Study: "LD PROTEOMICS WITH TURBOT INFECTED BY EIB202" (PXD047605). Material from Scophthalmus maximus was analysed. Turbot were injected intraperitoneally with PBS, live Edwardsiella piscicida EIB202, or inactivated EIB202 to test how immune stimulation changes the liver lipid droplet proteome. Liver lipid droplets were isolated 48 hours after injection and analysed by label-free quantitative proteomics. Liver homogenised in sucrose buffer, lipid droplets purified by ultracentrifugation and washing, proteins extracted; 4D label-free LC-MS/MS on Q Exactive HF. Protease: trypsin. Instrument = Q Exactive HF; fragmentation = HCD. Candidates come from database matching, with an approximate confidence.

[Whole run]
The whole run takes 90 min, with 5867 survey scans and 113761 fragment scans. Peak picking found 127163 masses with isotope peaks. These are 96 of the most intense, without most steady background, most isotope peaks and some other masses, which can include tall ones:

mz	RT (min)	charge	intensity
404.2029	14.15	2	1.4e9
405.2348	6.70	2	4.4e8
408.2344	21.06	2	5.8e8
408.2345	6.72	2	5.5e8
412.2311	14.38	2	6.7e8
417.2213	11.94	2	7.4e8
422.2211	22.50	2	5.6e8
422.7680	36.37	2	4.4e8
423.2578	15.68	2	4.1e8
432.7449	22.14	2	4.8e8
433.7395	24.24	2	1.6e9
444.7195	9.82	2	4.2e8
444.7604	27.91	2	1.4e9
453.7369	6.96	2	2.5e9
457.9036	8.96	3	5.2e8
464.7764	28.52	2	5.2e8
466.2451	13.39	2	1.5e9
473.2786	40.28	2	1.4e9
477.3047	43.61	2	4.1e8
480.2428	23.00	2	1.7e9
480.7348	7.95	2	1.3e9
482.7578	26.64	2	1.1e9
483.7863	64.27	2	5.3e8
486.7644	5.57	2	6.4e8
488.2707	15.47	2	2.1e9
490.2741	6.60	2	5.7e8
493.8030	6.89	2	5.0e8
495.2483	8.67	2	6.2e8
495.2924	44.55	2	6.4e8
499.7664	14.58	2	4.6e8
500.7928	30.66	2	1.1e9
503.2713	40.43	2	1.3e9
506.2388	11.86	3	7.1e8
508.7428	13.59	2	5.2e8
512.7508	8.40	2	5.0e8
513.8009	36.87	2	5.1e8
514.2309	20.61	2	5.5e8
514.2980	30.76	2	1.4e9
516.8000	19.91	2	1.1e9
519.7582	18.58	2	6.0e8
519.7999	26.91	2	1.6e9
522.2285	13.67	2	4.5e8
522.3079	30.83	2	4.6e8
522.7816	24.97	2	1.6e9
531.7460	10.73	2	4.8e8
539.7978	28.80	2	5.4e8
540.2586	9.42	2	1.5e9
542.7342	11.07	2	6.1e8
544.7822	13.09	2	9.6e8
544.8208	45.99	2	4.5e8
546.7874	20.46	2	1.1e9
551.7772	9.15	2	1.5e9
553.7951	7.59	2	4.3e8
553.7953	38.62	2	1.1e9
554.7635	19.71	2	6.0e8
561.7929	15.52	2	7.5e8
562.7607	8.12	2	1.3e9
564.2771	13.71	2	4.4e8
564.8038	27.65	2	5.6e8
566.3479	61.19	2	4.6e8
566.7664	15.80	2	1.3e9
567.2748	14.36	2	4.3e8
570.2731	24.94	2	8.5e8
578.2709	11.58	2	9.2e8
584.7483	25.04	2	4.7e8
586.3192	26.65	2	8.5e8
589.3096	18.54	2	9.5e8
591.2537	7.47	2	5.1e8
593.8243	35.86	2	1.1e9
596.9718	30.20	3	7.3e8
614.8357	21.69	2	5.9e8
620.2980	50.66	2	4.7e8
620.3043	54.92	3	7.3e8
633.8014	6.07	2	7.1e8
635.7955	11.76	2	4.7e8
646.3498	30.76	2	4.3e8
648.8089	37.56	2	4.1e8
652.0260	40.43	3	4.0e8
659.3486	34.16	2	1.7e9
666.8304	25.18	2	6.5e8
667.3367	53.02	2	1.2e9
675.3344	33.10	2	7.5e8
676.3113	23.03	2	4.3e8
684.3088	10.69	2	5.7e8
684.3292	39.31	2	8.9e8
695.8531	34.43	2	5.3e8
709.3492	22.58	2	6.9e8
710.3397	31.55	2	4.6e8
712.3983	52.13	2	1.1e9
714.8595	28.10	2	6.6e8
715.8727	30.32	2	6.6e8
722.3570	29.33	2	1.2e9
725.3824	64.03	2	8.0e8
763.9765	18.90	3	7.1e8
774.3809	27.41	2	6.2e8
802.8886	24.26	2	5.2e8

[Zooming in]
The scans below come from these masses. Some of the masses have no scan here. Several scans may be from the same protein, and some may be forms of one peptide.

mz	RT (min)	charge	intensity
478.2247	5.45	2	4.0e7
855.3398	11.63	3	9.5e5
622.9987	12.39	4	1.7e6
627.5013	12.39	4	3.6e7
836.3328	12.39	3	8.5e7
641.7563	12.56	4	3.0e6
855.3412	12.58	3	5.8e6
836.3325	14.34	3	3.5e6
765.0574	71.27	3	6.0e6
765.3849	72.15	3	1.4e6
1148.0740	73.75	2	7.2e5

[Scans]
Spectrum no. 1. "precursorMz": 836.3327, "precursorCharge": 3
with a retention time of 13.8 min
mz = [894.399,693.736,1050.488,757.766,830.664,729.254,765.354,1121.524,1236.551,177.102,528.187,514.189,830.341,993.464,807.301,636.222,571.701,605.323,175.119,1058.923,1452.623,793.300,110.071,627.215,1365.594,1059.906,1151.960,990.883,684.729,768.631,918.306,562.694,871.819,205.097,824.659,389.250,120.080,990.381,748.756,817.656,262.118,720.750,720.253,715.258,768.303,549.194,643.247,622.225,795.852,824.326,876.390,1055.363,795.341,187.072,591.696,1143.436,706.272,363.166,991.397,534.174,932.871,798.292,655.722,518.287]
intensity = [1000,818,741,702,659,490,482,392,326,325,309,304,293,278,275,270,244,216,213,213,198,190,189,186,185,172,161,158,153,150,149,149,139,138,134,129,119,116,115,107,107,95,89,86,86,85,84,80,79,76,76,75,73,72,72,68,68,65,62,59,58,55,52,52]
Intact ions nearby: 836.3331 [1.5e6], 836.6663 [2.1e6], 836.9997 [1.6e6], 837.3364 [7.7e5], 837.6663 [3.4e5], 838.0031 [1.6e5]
What each peak is: 175.119 (y1), 389.250 (y3), 518.287 (y4), 605.323 (y5), 765.354 (y6), 894.399 (y7), 993.464 (y8), 1050.488 (y9), 1121.524 (y10), 1236.551 (y11), 1365.594 (y12), 1452.623 (y13), 795.341 (y14 2+), 932.871 (y16 2+), 990.381 (y17 2+), 1058.923 (y18 2+), 768.303 (y20 3+), 205.097 (b2), 262.118 (b3), 643.247 (b6), 918.306 (b8), 1055.363 (b9), 528.187 (b9 2+), 571.701 (b10 2+), 636.222 (b11 2+), 693.736 (b12 2+), 729.254 (b13 2+), 757.766 (b14 2+), 807.301 (b15 2+), 871.819 (b16 2+), 876.390 (y7-H2O), 1143.436 (y20-NH3 2+), 562.694 (b10-H2O 2+), 627.215 (b11-H2O 2+), 684.729 (b12-H2O 2+), 720.253 (b13-H2O 2+), 748.756 (b14-H2O 2+), 798.292 (b15-H2O 2+), 177.102 (a2), 830.664 (precursor-NH3 3+), 187.072 (internal GE), 110.071 (H immonium), 120.080 (F immonium), 720.750 (b13-H2O 2+ M+1), 768.631 (y20 3+ M+1), 990.883 (y17 2+ M+1)
Best match: GFGEHDC[Carbamidomethyl]DHSEDAGVEC[Carbamidomethyl]SETIR (0.99)

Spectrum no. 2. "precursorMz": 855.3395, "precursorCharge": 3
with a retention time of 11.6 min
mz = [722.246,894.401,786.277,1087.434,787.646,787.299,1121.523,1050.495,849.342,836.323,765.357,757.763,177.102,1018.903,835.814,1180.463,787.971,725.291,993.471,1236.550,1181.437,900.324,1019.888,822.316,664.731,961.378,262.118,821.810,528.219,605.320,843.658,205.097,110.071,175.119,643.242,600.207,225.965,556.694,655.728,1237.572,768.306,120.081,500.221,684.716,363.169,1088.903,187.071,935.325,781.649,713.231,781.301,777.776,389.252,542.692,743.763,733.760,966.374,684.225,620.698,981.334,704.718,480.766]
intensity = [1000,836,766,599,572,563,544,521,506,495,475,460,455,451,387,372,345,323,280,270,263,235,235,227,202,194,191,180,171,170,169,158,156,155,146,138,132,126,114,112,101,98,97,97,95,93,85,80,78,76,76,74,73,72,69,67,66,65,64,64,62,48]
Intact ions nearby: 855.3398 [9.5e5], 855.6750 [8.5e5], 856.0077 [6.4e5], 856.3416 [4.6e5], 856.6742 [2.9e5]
Compared with scan 1, this peptide measures about 57.02 Da heavier. Recurring here: that scan's y3, y5, y6, y7, y8, y9, y10 and y11. Shifted by that mass, divided by the ion's charge: that scan's b9 2+ to 556.694, b10 2+ to 600.207, b11 2+ to 664.731, b12 2+ to 722.246, b13 2+ to 757.763.
What each peak is: 175.119 (y1), 389.252 (y3), 605.320 (y5), 765.357 (y6), 894.401 (y7), 993.471 (y8), 1050.495 (y9), 1121.523 (y10), 1236.550 (y11), 961.378 (y16 2+), 1018.903 (y17 2+), 1087.434 (y18 2+), 768.306 (y19 3+), 1180.463 (y20 2+), 205.097 (b2), 262.118 (b3), 528.219 (b5), 643.242 (b6), 556.694 (b9 2+), 600.207 (b10 2+), 664.731 (b11 2+), 722.246 (b12 2+), 757.763 (b13 2+), 786.277 (b14 2+), 835.814 (b15 2+), 900.324 (b16 2+), 655.728 (b11-H2O 2+), 713.231 (b12-H2O 2+), 177.102 (a2), 500.221 (a5), 849.342 (precursor-H2O 3+), 187.071 (internal GE), 110.071 (H immonium), 120.081 (F immonium), 836.323 (b15 2+ M+1)
Best match: GFGEHDC[Carbamidomethyl]DH[Carbamidomethyl]SEDAGVEC[Carbamidomethyl]SETIR (0.65) or GFGEHDC[Carbamidomethyl]D[Carbamidomethyl]HSEDAGVEC[Carbamidomethyl]SETIR (0.10)
The site of the modification is ambiguous.

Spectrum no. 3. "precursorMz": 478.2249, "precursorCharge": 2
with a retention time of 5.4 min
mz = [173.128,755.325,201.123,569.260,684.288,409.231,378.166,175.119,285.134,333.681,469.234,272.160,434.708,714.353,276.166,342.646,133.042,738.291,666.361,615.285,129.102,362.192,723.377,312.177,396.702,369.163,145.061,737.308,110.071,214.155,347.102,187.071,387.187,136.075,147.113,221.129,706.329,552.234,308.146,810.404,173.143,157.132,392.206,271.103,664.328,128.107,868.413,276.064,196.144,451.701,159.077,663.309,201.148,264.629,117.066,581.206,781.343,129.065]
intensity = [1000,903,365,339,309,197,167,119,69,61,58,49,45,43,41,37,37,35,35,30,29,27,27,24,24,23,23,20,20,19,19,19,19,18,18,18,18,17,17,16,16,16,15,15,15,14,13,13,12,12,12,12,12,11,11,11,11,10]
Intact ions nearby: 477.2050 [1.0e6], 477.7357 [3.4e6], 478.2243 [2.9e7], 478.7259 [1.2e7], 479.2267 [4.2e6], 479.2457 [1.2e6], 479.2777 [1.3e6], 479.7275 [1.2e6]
What each peak is: 175.119 (y1), 312.177 (y2), 409.231 (y3), 569.260 (y4), 285.134 (y4 2+), 684.288 (y5), 342.646 (y5 2+), 755.325 (y6), 378.166 (y6 2+), 868.413 (y7), 434.708 (y7 2+), 201.123 (b2), 272.160 (b3), 387.187 (b4), 392.206 (y3-NH3), 552.234 (y4-NH3), 737.308 (y6-H2O), 738.291 (y6-NH3), 369.163 (y6-H2O 2+), 173.128 (a2), 159.077 (internal AD-CO), 187.071 (internal AD), 276.064 (internal DC[Carbamidomethyl]), 347.102 (internal ADC[Carbamidomethyl]), 110.071 (H immonium), 133.042 (C(cam) immonium)
Best match: SLADC[Carbamidomethyl]PHR (0.99)

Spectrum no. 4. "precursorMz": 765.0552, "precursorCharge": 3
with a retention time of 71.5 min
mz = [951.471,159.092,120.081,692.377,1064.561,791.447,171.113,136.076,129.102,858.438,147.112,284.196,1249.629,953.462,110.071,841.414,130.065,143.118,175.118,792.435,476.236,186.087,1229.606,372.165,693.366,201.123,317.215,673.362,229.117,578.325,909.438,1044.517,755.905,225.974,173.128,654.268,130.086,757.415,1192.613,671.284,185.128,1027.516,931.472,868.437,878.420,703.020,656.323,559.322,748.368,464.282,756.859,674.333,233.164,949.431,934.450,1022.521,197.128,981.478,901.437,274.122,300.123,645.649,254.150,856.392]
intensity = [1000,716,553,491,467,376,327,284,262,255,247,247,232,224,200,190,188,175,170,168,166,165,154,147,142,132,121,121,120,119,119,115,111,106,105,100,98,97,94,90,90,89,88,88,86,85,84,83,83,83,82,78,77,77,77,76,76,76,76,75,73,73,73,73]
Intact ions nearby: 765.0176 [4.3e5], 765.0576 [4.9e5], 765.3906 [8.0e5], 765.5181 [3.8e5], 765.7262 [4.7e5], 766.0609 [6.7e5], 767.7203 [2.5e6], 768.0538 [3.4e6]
What each peak is: 147.112 (y1), 317.215 (y3), 464.282 (y4), 578.325 (y5), 692.377 (y6), 791.447 (y7), 951.471 (y8), 476.236 (y8 2+), 1064.561 (y9), 1192.613 (y10), 1249.629 (y11), 171.113 (b2), 284.196 (b3), 559.322 (b5), 673.362 (b6), 858.438 (b8), 1044.517 (b9), 1229.606 (b11), 129.102 (y1-H2O), 130.086 (y1-NH3), 934.450 (y8-NH3), 841.414 (b8-NH3), 1027.516 (b9-NH3), 143.118 (a2), 185.128 (internal AI), 186.087 (internal GQ), 274.122 (internal IC[Carbamidomethyl]), 372.165 (internal GQW), 120.081 (F immonium), 159.092 (W immonium)
Best match: VAIFQNGQWGQIC[Carbamidomethyl]VNNFGLK (0.99)

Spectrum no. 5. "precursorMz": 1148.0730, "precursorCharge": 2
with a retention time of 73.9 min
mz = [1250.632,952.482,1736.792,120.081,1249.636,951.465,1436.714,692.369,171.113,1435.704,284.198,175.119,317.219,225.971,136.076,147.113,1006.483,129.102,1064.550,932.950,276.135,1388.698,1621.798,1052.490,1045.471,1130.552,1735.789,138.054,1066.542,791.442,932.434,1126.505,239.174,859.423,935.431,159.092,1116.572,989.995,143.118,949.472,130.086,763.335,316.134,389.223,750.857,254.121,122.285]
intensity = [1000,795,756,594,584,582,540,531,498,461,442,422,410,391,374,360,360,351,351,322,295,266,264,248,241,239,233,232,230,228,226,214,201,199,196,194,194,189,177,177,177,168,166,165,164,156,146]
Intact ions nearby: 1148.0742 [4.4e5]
What each peak is: 147.113 (y1), 317.219 (y3), 692.369 (y6), 791.442 (y7), 951.465 (y8), 1064.550 (y9), 1249.636 (y11), 1435.704 (y12), 1735.789 (y15), 932.434 (y16 2+), 171.113 (b2), 284.198 (b3), 859.423 (b8), 129.102 (y1-H2O), 130.086 (y1-NH3), 143.118 (a2), 120.081 (F immonium), 159.092 (W immonium), 1250.632 (y11 M+1), 1436.714 (y12 M+1), 1736.792 (y15 M+1)
Best match: VAIFQN[Deamidated]GQWGQIC[Carbamidomethyl]VNNFGLK as its M+1 isotope (0.70) or VAIFQNGQ[Deamidated]WGQIC[Carbamidomethyl]VNNFGLK as its M+1 isotope (0.15)

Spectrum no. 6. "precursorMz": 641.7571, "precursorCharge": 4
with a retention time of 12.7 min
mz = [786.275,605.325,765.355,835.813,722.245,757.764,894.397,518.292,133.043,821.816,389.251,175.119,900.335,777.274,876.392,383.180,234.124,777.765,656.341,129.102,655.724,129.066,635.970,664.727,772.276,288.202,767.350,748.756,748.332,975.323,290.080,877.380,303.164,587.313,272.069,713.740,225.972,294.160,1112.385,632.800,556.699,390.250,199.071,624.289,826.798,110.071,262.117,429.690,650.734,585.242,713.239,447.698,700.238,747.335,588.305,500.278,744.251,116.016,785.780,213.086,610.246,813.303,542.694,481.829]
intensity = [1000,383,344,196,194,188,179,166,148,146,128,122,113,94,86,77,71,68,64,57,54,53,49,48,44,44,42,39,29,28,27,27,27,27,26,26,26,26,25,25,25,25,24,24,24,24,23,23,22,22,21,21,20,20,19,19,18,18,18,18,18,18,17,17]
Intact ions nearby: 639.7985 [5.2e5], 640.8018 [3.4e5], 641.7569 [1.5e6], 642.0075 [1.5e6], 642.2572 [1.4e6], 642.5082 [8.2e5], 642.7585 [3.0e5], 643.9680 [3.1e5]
Compared with scan 1, this peptide measures about 57.02 Da heavier. Recurring here: scan 1's y1, y3, y4, y5, y6 and y7. Moved by the same mass, divided by the ion's charge: that scan's b2 to 262.117, b8 to 975.323, b9 to 1112.385, b9 2+ to 556.699, b11 2+ to 664.727.
What each peak is: 175.119 (y1), 288.202 (y2), 389.251 (y3), 518.292 (y4), 605.325 (y5), 303.164 (y5 2+), 765.355 (y6), 383.180 (y6 2+), 894.397 (y7), 447.698 (y7 2+), 262.117 (b2), 585.242 (b5), 975.323 (b8), 1112.385 (b9), 556.699 (b9 2+), 664.727 (b11 2+), 722.245 (b12 2+), 481.829 (b12 3+), 757.764 (b13 2+), 786.275 (b14 2+), 835.813 (b15 2+), 900.335 (b16 2+), 500.278 (y4-H2O), 587.313 (y5-H2O), 588.305 (y5-NH3), 294.160 (y5-H2O 2+), 747.335 (y6-H2O), 748.332 (y6-NH3), 876.392 (y7-H2O), 877.380 (y7-NH3), 655.724 (b11-H2O 2+), 713.239 (b12-H2O 2+), 748.756 (b13-H2O 2+), 777.274 (b14-H2O 2+), 826.798 (b15-H2O 2+), 234.124 (a2), 129.066 (internal AG), 272.069 (internal EC[Carbamidomethyl]-H2O), 290.080 (internal EC[Carbamidomethyl]), 110.071 (H immonium), 133.043 (C(cam) immonium), 713.740 (b12-H2O 2+ M+1)
Best match: [Carbamidomethyl]-GFGEHDC[Carbamidomethyl]DHSEDAGVEC[Carbamidomethyl]SETIR (0.60) or GFGEH[Carbamidomethyl]DC[Carbamidomethyl]DHSEDAGVEC[Carbamidomethyl]SETIR (0.10)
The site of the modification is ambiguous.

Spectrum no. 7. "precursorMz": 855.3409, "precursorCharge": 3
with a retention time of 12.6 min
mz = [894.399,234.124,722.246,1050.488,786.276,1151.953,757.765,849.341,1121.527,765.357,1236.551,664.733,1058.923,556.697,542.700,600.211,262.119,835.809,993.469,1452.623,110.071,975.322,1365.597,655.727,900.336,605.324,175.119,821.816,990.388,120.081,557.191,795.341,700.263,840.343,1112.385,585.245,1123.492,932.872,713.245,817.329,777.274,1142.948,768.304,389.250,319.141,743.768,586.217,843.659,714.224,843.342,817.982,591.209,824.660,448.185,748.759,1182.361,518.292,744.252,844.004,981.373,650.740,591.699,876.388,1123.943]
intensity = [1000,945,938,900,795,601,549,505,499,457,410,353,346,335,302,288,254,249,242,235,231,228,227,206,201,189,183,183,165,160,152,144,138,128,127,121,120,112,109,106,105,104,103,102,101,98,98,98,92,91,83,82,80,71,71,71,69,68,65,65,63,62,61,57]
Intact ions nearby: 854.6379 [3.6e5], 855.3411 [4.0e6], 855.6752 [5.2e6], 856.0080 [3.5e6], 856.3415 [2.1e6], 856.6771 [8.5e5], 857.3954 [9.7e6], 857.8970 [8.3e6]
Compared with scan 1, the neutral mass is about 57.02 Da heavier. Recurring here: that scan's y11, y12, y13, y14 2+, y16 2+, y17 2+, y18 2+ and y20 3+. Shifted by that mass: scan 1's b2 to 262.119, b3 to 319.141, b6 to 700.263, b8 to 975.322, b9 to 1112.385.
What each peak is: 175.119 (y1), 389.250 (y3), 518.292 (y4), 605.324 (y5), 765.357 (y6), 894.399 (y7), 993.469 (y8), 1050.488 (y9), 1121.527 (y10), 1236.551 (y11), 1365.597 (y12), 1452.623 (y13), 795.341 (y14 2+), 932.872 (y16 2+), 990.388 (y17 2+), 1058.923 (y18 2+), 1151.953 (y20 2+), 768.304 (y20 3+), 817.329 (y21 3+), 262.119 (b2), 319.141 (b3), 448.185 (b4), 585.245 (b5), 700.263 (b6), 975.322 (b8), 1112.385 (b9), 556.697 (b9 2+), 600.211 (b10 2+), 664.733 (b11 2+), 722.246 (b12 2+), 757.765 (b13 2+), 786.276 (b14 2+), 835.809 (b15 2+), 900.336 (b16 2+), 876.388 (y7-H2O), 981.373 (y17-H2O 2+), 1142.948 (y20-H2O 2+), 591.209 (b10-H2O 2+), 655.727 (b11-H2O 2+), 713.245 (b12-H2O 2+), 748.759 (b13-H2O 2+), 777.274 (b14-H2O 2+), 234.124 (a2), 849.341 (precursor-H2O 3+), 110.071 (H immonium), 120.081 (F immonium)
Best match: [Carbamidomethyl]-GFGEHDC[Carbamidomethyl]DHSEDAGVEC[Carbamidomethyl]SETIR (0.70)

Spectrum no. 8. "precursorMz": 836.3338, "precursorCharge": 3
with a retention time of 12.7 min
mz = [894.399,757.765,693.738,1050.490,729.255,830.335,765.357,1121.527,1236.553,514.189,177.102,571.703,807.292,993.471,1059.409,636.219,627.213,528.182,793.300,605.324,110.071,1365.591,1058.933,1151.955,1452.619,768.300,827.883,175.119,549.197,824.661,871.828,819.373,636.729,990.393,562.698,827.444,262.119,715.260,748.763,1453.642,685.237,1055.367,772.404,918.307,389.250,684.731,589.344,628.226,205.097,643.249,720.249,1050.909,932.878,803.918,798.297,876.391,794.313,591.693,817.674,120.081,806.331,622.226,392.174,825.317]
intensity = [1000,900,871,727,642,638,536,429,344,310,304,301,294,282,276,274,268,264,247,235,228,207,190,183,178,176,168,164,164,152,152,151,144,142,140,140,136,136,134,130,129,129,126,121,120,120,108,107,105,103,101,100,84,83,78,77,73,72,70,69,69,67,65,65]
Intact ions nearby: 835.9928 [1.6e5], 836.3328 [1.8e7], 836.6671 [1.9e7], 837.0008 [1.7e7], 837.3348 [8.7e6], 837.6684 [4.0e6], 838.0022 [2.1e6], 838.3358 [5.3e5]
Same precursor as scan 1. The peaks in common include that scan's y9, y10, y11, y12, y13, y16 2+, y17 2+ and y20 3+.
What each peak is: 175.119 (y1), 389.250 (y3), 605.324 (y5), 765.357 (y6), 894.399 (y7), 993.471 (y8), 1050.490 (y9), 1121.527 (y10), 1236.553 (y11), 1365.591 (y12), 1452.619 (y13), 932.878 (y16 2+), 990.393 (y17 2+), 1151.955 (y20 2+), 768.300 (y20 3+), 205.097 (b2), 262.119 (b3), 643.249 (b6), 918.307 (b8), 1055.367 (b9), 528.182 (b9 2+), 571.703 (b10 2+), 636.219 (b11 2+), 693.738 (b12 2+), 729.255 (b13 2+), 757.765 (b14 2+), 807.292 (b15 2+), 871.828 (b16 2+), 876.391 (y7-H2O), 562.698 (b10-H2O 2+), 627.213 (b11-H2O 2+), 684.731 (b12-H2O 2+), 720.249 (b13-H2O 2+), 748.763 (b14-H2O 2+), 798.297 (b15-H2O 2+), 177.102 (a2), 830.335 (precursor-H2O 3+), 110.071 (H immonium), 120.081 (F immonium), 685.237 (b12-H2O 2+ M+1)
Best match: GFGEHDC[Carbamidomethyl]DHSEDAGVEC[Carbamidomethyl]SETIR (0.99)

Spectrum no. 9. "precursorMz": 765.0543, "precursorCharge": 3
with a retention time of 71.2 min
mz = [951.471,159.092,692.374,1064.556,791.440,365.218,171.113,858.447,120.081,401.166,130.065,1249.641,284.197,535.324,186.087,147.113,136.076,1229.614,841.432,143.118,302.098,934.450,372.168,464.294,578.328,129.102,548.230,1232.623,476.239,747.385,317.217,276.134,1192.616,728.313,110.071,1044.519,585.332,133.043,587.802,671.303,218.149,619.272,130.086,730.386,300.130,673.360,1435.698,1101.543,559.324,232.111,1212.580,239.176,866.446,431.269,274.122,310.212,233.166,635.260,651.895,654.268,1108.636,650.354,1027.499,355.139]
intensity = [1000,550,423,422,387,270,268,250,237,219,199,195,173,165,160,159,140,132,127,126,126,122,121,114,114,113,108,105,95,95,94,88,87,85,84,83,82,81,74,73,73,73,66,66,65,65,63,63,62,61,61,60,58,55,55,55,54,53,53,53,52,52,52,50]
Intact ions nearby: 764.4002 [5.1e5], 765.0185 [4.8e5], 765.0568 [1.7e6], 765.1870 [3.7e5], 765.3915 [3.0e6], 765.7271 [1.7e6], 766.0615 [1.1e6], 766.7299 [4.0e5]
Same precursor as scan 4 and at about the same time. Recurring here: that scan's y5, y6, y7, y8, y8 2+, y9, y10 and y11.
What each peak is: 147.113 (y1), 317.217 (y3), 464.294 (y4), 578.328 (y5), 692.374 (y6), 791.440 (y7), 951.471 (y8), 476.239 (y8 2+), 1064.556 (y9), 1192.616 (y10), 1249.641 (y11), 1435.698 (y12), 171.113 (b2), 284.197 (b3), 431.269 (b4), 559.324 (b5), 673.360 (b6), 730.386 (b7), 858.447 (b8), 1044.519 (b9), 1101.543 (b10), 1229.614 (b11), 129.102 (y1-H2O), 130.086 (y1-NH3), 934.450 (y8-NH3), 1232.623 (y11-NH3), 841.432 (b8-NH3), 1027.499 (b9-NH3), 1212.580 (b11-NH3), 143.118 (a2), 186.087 (internal GQ), 274.122 (internal IC[Carbamidomethyl]), 276.134 (internal FQ), 300.130 (internal QNG), 372.168 (internal GQW), 120.081 (F immonium), 133.043 (C(cam) immonium), 159.092 (W immonium)
Best match: VAIFQNGQWGQIC[Carbamidomethyl]VNNFGLK (0.99)

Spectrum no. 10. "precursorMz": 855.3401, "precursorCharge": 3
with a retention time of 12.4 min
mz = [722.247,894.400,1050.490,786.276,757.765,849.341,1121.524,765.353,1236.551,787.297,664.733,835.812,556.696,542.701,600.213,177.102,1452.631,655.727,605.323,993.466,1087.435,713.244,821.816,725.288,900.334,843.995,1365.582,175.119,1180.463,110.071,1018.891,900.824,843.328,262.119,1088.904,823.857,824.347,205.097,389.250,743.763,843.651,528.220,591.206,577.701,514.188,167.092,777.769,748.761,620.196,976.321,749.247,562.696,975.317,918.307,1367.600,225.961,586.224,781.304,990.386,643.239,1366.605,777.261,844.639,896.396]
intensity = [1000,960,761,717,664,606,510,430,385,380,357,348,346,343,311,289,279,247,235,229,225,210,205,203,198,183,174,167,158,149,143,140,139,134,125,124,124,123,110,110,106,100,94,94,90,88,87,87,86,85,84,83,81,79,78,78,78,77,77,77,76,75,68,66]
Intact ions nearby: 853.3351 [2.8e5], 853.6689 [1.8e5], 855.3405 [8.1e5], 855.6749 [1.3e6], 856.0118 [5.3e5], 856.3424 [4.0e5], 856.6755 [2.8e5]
Relative to scan 8, the neutral mass is about 57.02 Da heavier. The peaks in common include that scan's y6, y7, y8, y9, y10, y11, y12 and y13. Shifted by that mass, divided by the ion's charge: scan 8's b9 2+ to 556.696, b10 2+ to 600.213, b11 2+ to 664.733, b12 2+ to 722.247, b13 2+ to 757.765.
What each peak is: 175.119 (y1), 389.250 (y3), 605.323 (y5), 765.353 (y6), 894.400 (y7), 993.466 (y8), 1050.490 (y9), 1121.524 (y10), 1236.551 (y11), 1365.582 (y12), 1452.631 (y13), 823.857 (y14 2+), 1018.891 (y17 2+), 1087.435 (y18 2+), 1180.463 (y20 2+), 205.097 (b2), 262.119 (b3), 528.220 (b5), 643.239 (b6), 918.307 (b8), 556.696 (b9 2+), 600.213 (b10 2+), 664.733 (b11 2+), 722.247 (b12 2+), 757.765 (b13 2+), 786.276 (b14 2+), 835.812 (b15 2+), 900.334 (b16 2+), 591.206 (b10-H2O 2+), 655.727 (b11-H2O 2+), 713.244 (b12-H2O 2+), 748.761 (b13-H2O 2+), 777.261 (b14-H2O 2+), 177.102 (a2), 849.341 (precursor-H2O 3+), 110.071 (H immonium), 777.769 (b14-H2O 2+ M+1)
Best match: GFGEHDC[Carbamidomethyl]DH[Carbamidomethyl]SEDAGVEC[Carbamidomethyl]SETIR (0.90)

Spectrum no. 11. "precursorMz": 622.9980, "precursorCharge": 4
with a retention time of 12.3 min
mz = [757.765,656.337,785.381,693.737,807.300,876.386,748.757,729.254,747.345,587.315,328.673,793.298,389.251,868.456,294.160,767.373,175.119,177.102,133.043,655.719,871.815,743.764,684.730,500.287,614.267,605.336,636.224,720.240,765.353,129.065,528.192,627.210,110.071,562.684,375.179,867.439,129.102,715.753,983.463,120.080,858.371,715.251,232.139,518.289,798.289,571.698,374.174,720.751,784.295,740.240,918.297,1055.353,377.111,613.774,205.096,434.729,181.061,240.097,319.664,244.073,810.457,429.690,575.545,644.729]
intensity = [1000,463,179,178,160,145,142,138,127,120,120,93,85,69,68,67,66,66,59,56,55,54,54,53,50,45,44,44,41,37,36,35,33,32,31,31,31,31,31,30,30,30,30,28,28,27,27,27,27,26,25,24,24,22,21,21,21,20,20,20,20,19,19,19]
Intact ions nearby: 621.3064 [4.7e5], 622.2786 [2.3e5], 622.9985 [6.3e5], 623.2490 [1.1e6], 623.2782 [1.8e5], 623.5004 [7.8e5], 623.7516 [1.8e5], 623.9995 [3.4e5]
What each peak is: no assignments
Best match: not identified

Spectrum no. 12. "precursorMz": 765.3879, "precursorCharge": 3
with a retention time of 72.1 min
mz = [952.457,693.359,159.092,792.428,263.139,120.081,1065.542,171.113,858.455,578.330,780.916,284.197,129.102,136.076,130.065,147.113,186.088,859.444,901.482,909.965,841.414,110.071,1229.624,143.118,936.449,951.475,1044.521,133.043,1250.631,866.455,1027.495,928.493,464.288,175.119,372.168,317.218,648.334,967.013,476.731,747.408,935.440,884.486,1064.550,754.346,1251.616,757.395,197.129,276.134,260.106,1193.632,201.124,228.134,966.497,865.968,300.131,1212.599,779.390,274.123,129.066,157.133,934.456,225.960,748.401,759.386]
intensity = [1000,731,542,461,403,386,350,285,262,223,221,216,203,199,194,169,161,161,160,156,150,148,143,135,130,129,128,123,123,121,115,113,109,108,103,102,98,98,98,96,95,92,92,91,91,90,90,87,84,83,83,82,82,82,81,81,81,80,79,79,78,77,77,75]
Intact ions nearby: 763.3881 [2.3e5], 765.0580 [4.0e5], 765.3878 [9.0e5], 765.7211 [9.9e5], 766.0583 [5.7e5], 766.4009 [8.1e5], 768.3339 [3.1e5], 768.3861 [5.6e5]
Compared with scan 4, this peptide measures about 1.00 Da heavier. The peaks in common include scan 4's b3, b8, b9, b11, y1, y3, y4 and y5. Moved by the same mass, divided by the ion's charge: that scan's y6 to 693.359, y7 to 792.428, y8 to 952.457, y8 2+ to 476.731, y9 to 1065.542.
What each peak is: 147.113 (y1), 317.218 (y3), 464.288 (y4), 578.330 (y5), 693.359 (y6), 792.428 (y7), 952.457 (y8), 476.731 (y8 2+), 1065.542 (y9), 1250.631 (y11), 171.113 (b2), 284.197 (b3), 858.455 (b8), 1044.521 (b9), 1229.624 (b11), 129.102 (y1-H2O), 935.440 (y8-NH3), 841.414 (b8-NH3), 1027.495 (b9-NH3), 143.118 (a2), 759.386 (precursor-H2O 3+), 186.088 (internal GQ), 260.106 (internal C[Carbamidomethyl]V), 274.123 (internal IC[Carbamidomethyl]), 276.134 (internal FQ), 300.131 (internal QNG), 372.168 (internal GQW), 120.081 (F immonium), 133.043 (C(cam) immonium), 159.092 (W immonium)
Best match: VAIFQNGQWGQIC[Carbamidomethyl]VN[Deamidated]NFGLK (0.95)

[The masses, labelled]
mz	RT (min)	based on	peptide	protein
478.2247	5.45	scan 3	SLADC[Carbamidomethyl]PHR	Soluble scavenger receptor cysteine-rich domain-containing protein SSC5D (A0A2U9CTD0)
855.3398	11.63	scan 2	GFGEHDC[Carbamidomethyl]DH[Carbamidomethyl]SEDAGVEC[Carbamidomethyl]SETIR (uncertain)	Soluble scavenger receptor cysteine-rich domain-containing protein SSC5D (A0A2U9CTD0), if the peptide is right
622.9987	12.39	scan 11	unlabelled	-
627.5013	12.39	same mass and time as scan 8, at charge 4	GFGEHDC[Carbamidomethyl]DHSEDAGVEC[Carbamidomethyl]SETIR	Soluble scavenger receptor cysteine-rich domain-containing protein SSC5D (A0A2U9CTD0)
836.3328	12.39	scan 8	GFGEHDC[Carbamidomethyl]DHSEDAGVEC[Carbamidomethyl]SETIR	Soluble scavenger receptor cysteine-rich domain-containing protein SSC5D (A0A2U9CTD0)
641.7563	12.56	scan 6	[Carbamidomethyl]-GFGEHDC[Carbamidomethyl]DHSEDAGVEC[Carbamidomethyl]SETIR (uncertain)	Soluble scavenger receptor cysteine-rich domain-containing protein SSC5D (A0A2U9CTD0), if the peptide is right
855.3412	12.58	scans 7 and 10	GFGEHDC[Carbamidomethyl]DH[Carbamidomethyl]SEDAGVEC[Carbamidomethyl]SETIR	Soluble scavenger receptor cysteine-rich domain-containing protein SSC5D (A0A2U9CTD0)
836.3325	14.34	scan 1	GFGEHDC[Carbamidomethyl]DHSEDAGVEC[Carbamidomethyl]SETIR	Soluble scavenger receptor cysteine-rich domain-containing protein SSC5D (A0A2U9CTD0)
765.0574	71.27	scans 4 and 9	VAIFQNGQWGQIC[Carbamidomethyl]VNNFGLK	Soluble scavenger receptor cysteine-rich domain-containing protein SSC5D (A0A2U9CTD0)
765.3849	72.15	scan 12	VAIFQNGQWGQIC[Carbamidomethyl]VN[Deamidated]NFGLK	Soluble scavenger receptor cysteine-rich domain-containing protein SSC5D (A0A2U9CTD0)
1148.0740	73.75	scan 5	VAIFQN[Deamidated]GQWGQIC[Carbamidomethyl]VNNFGLK as its M+1 isotope (uncertain)	Soluble scavenger receptor cysteine-rich domain-containing protein SSC5D (A0A2U9CTD0)

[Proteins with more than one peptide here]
- Scans 1, 3, 4, 5, 8, 9, 10 and 12: 3 peptides of Soluble scavenger receptor cysteine-rich domain-containing protein SSC5D (SMAX5B_008157, A0A2U9CTD0). These scans cover residues 534-563 and 575-594 of its 1497 residues. Scans 2, 6 and 7 may belong here too.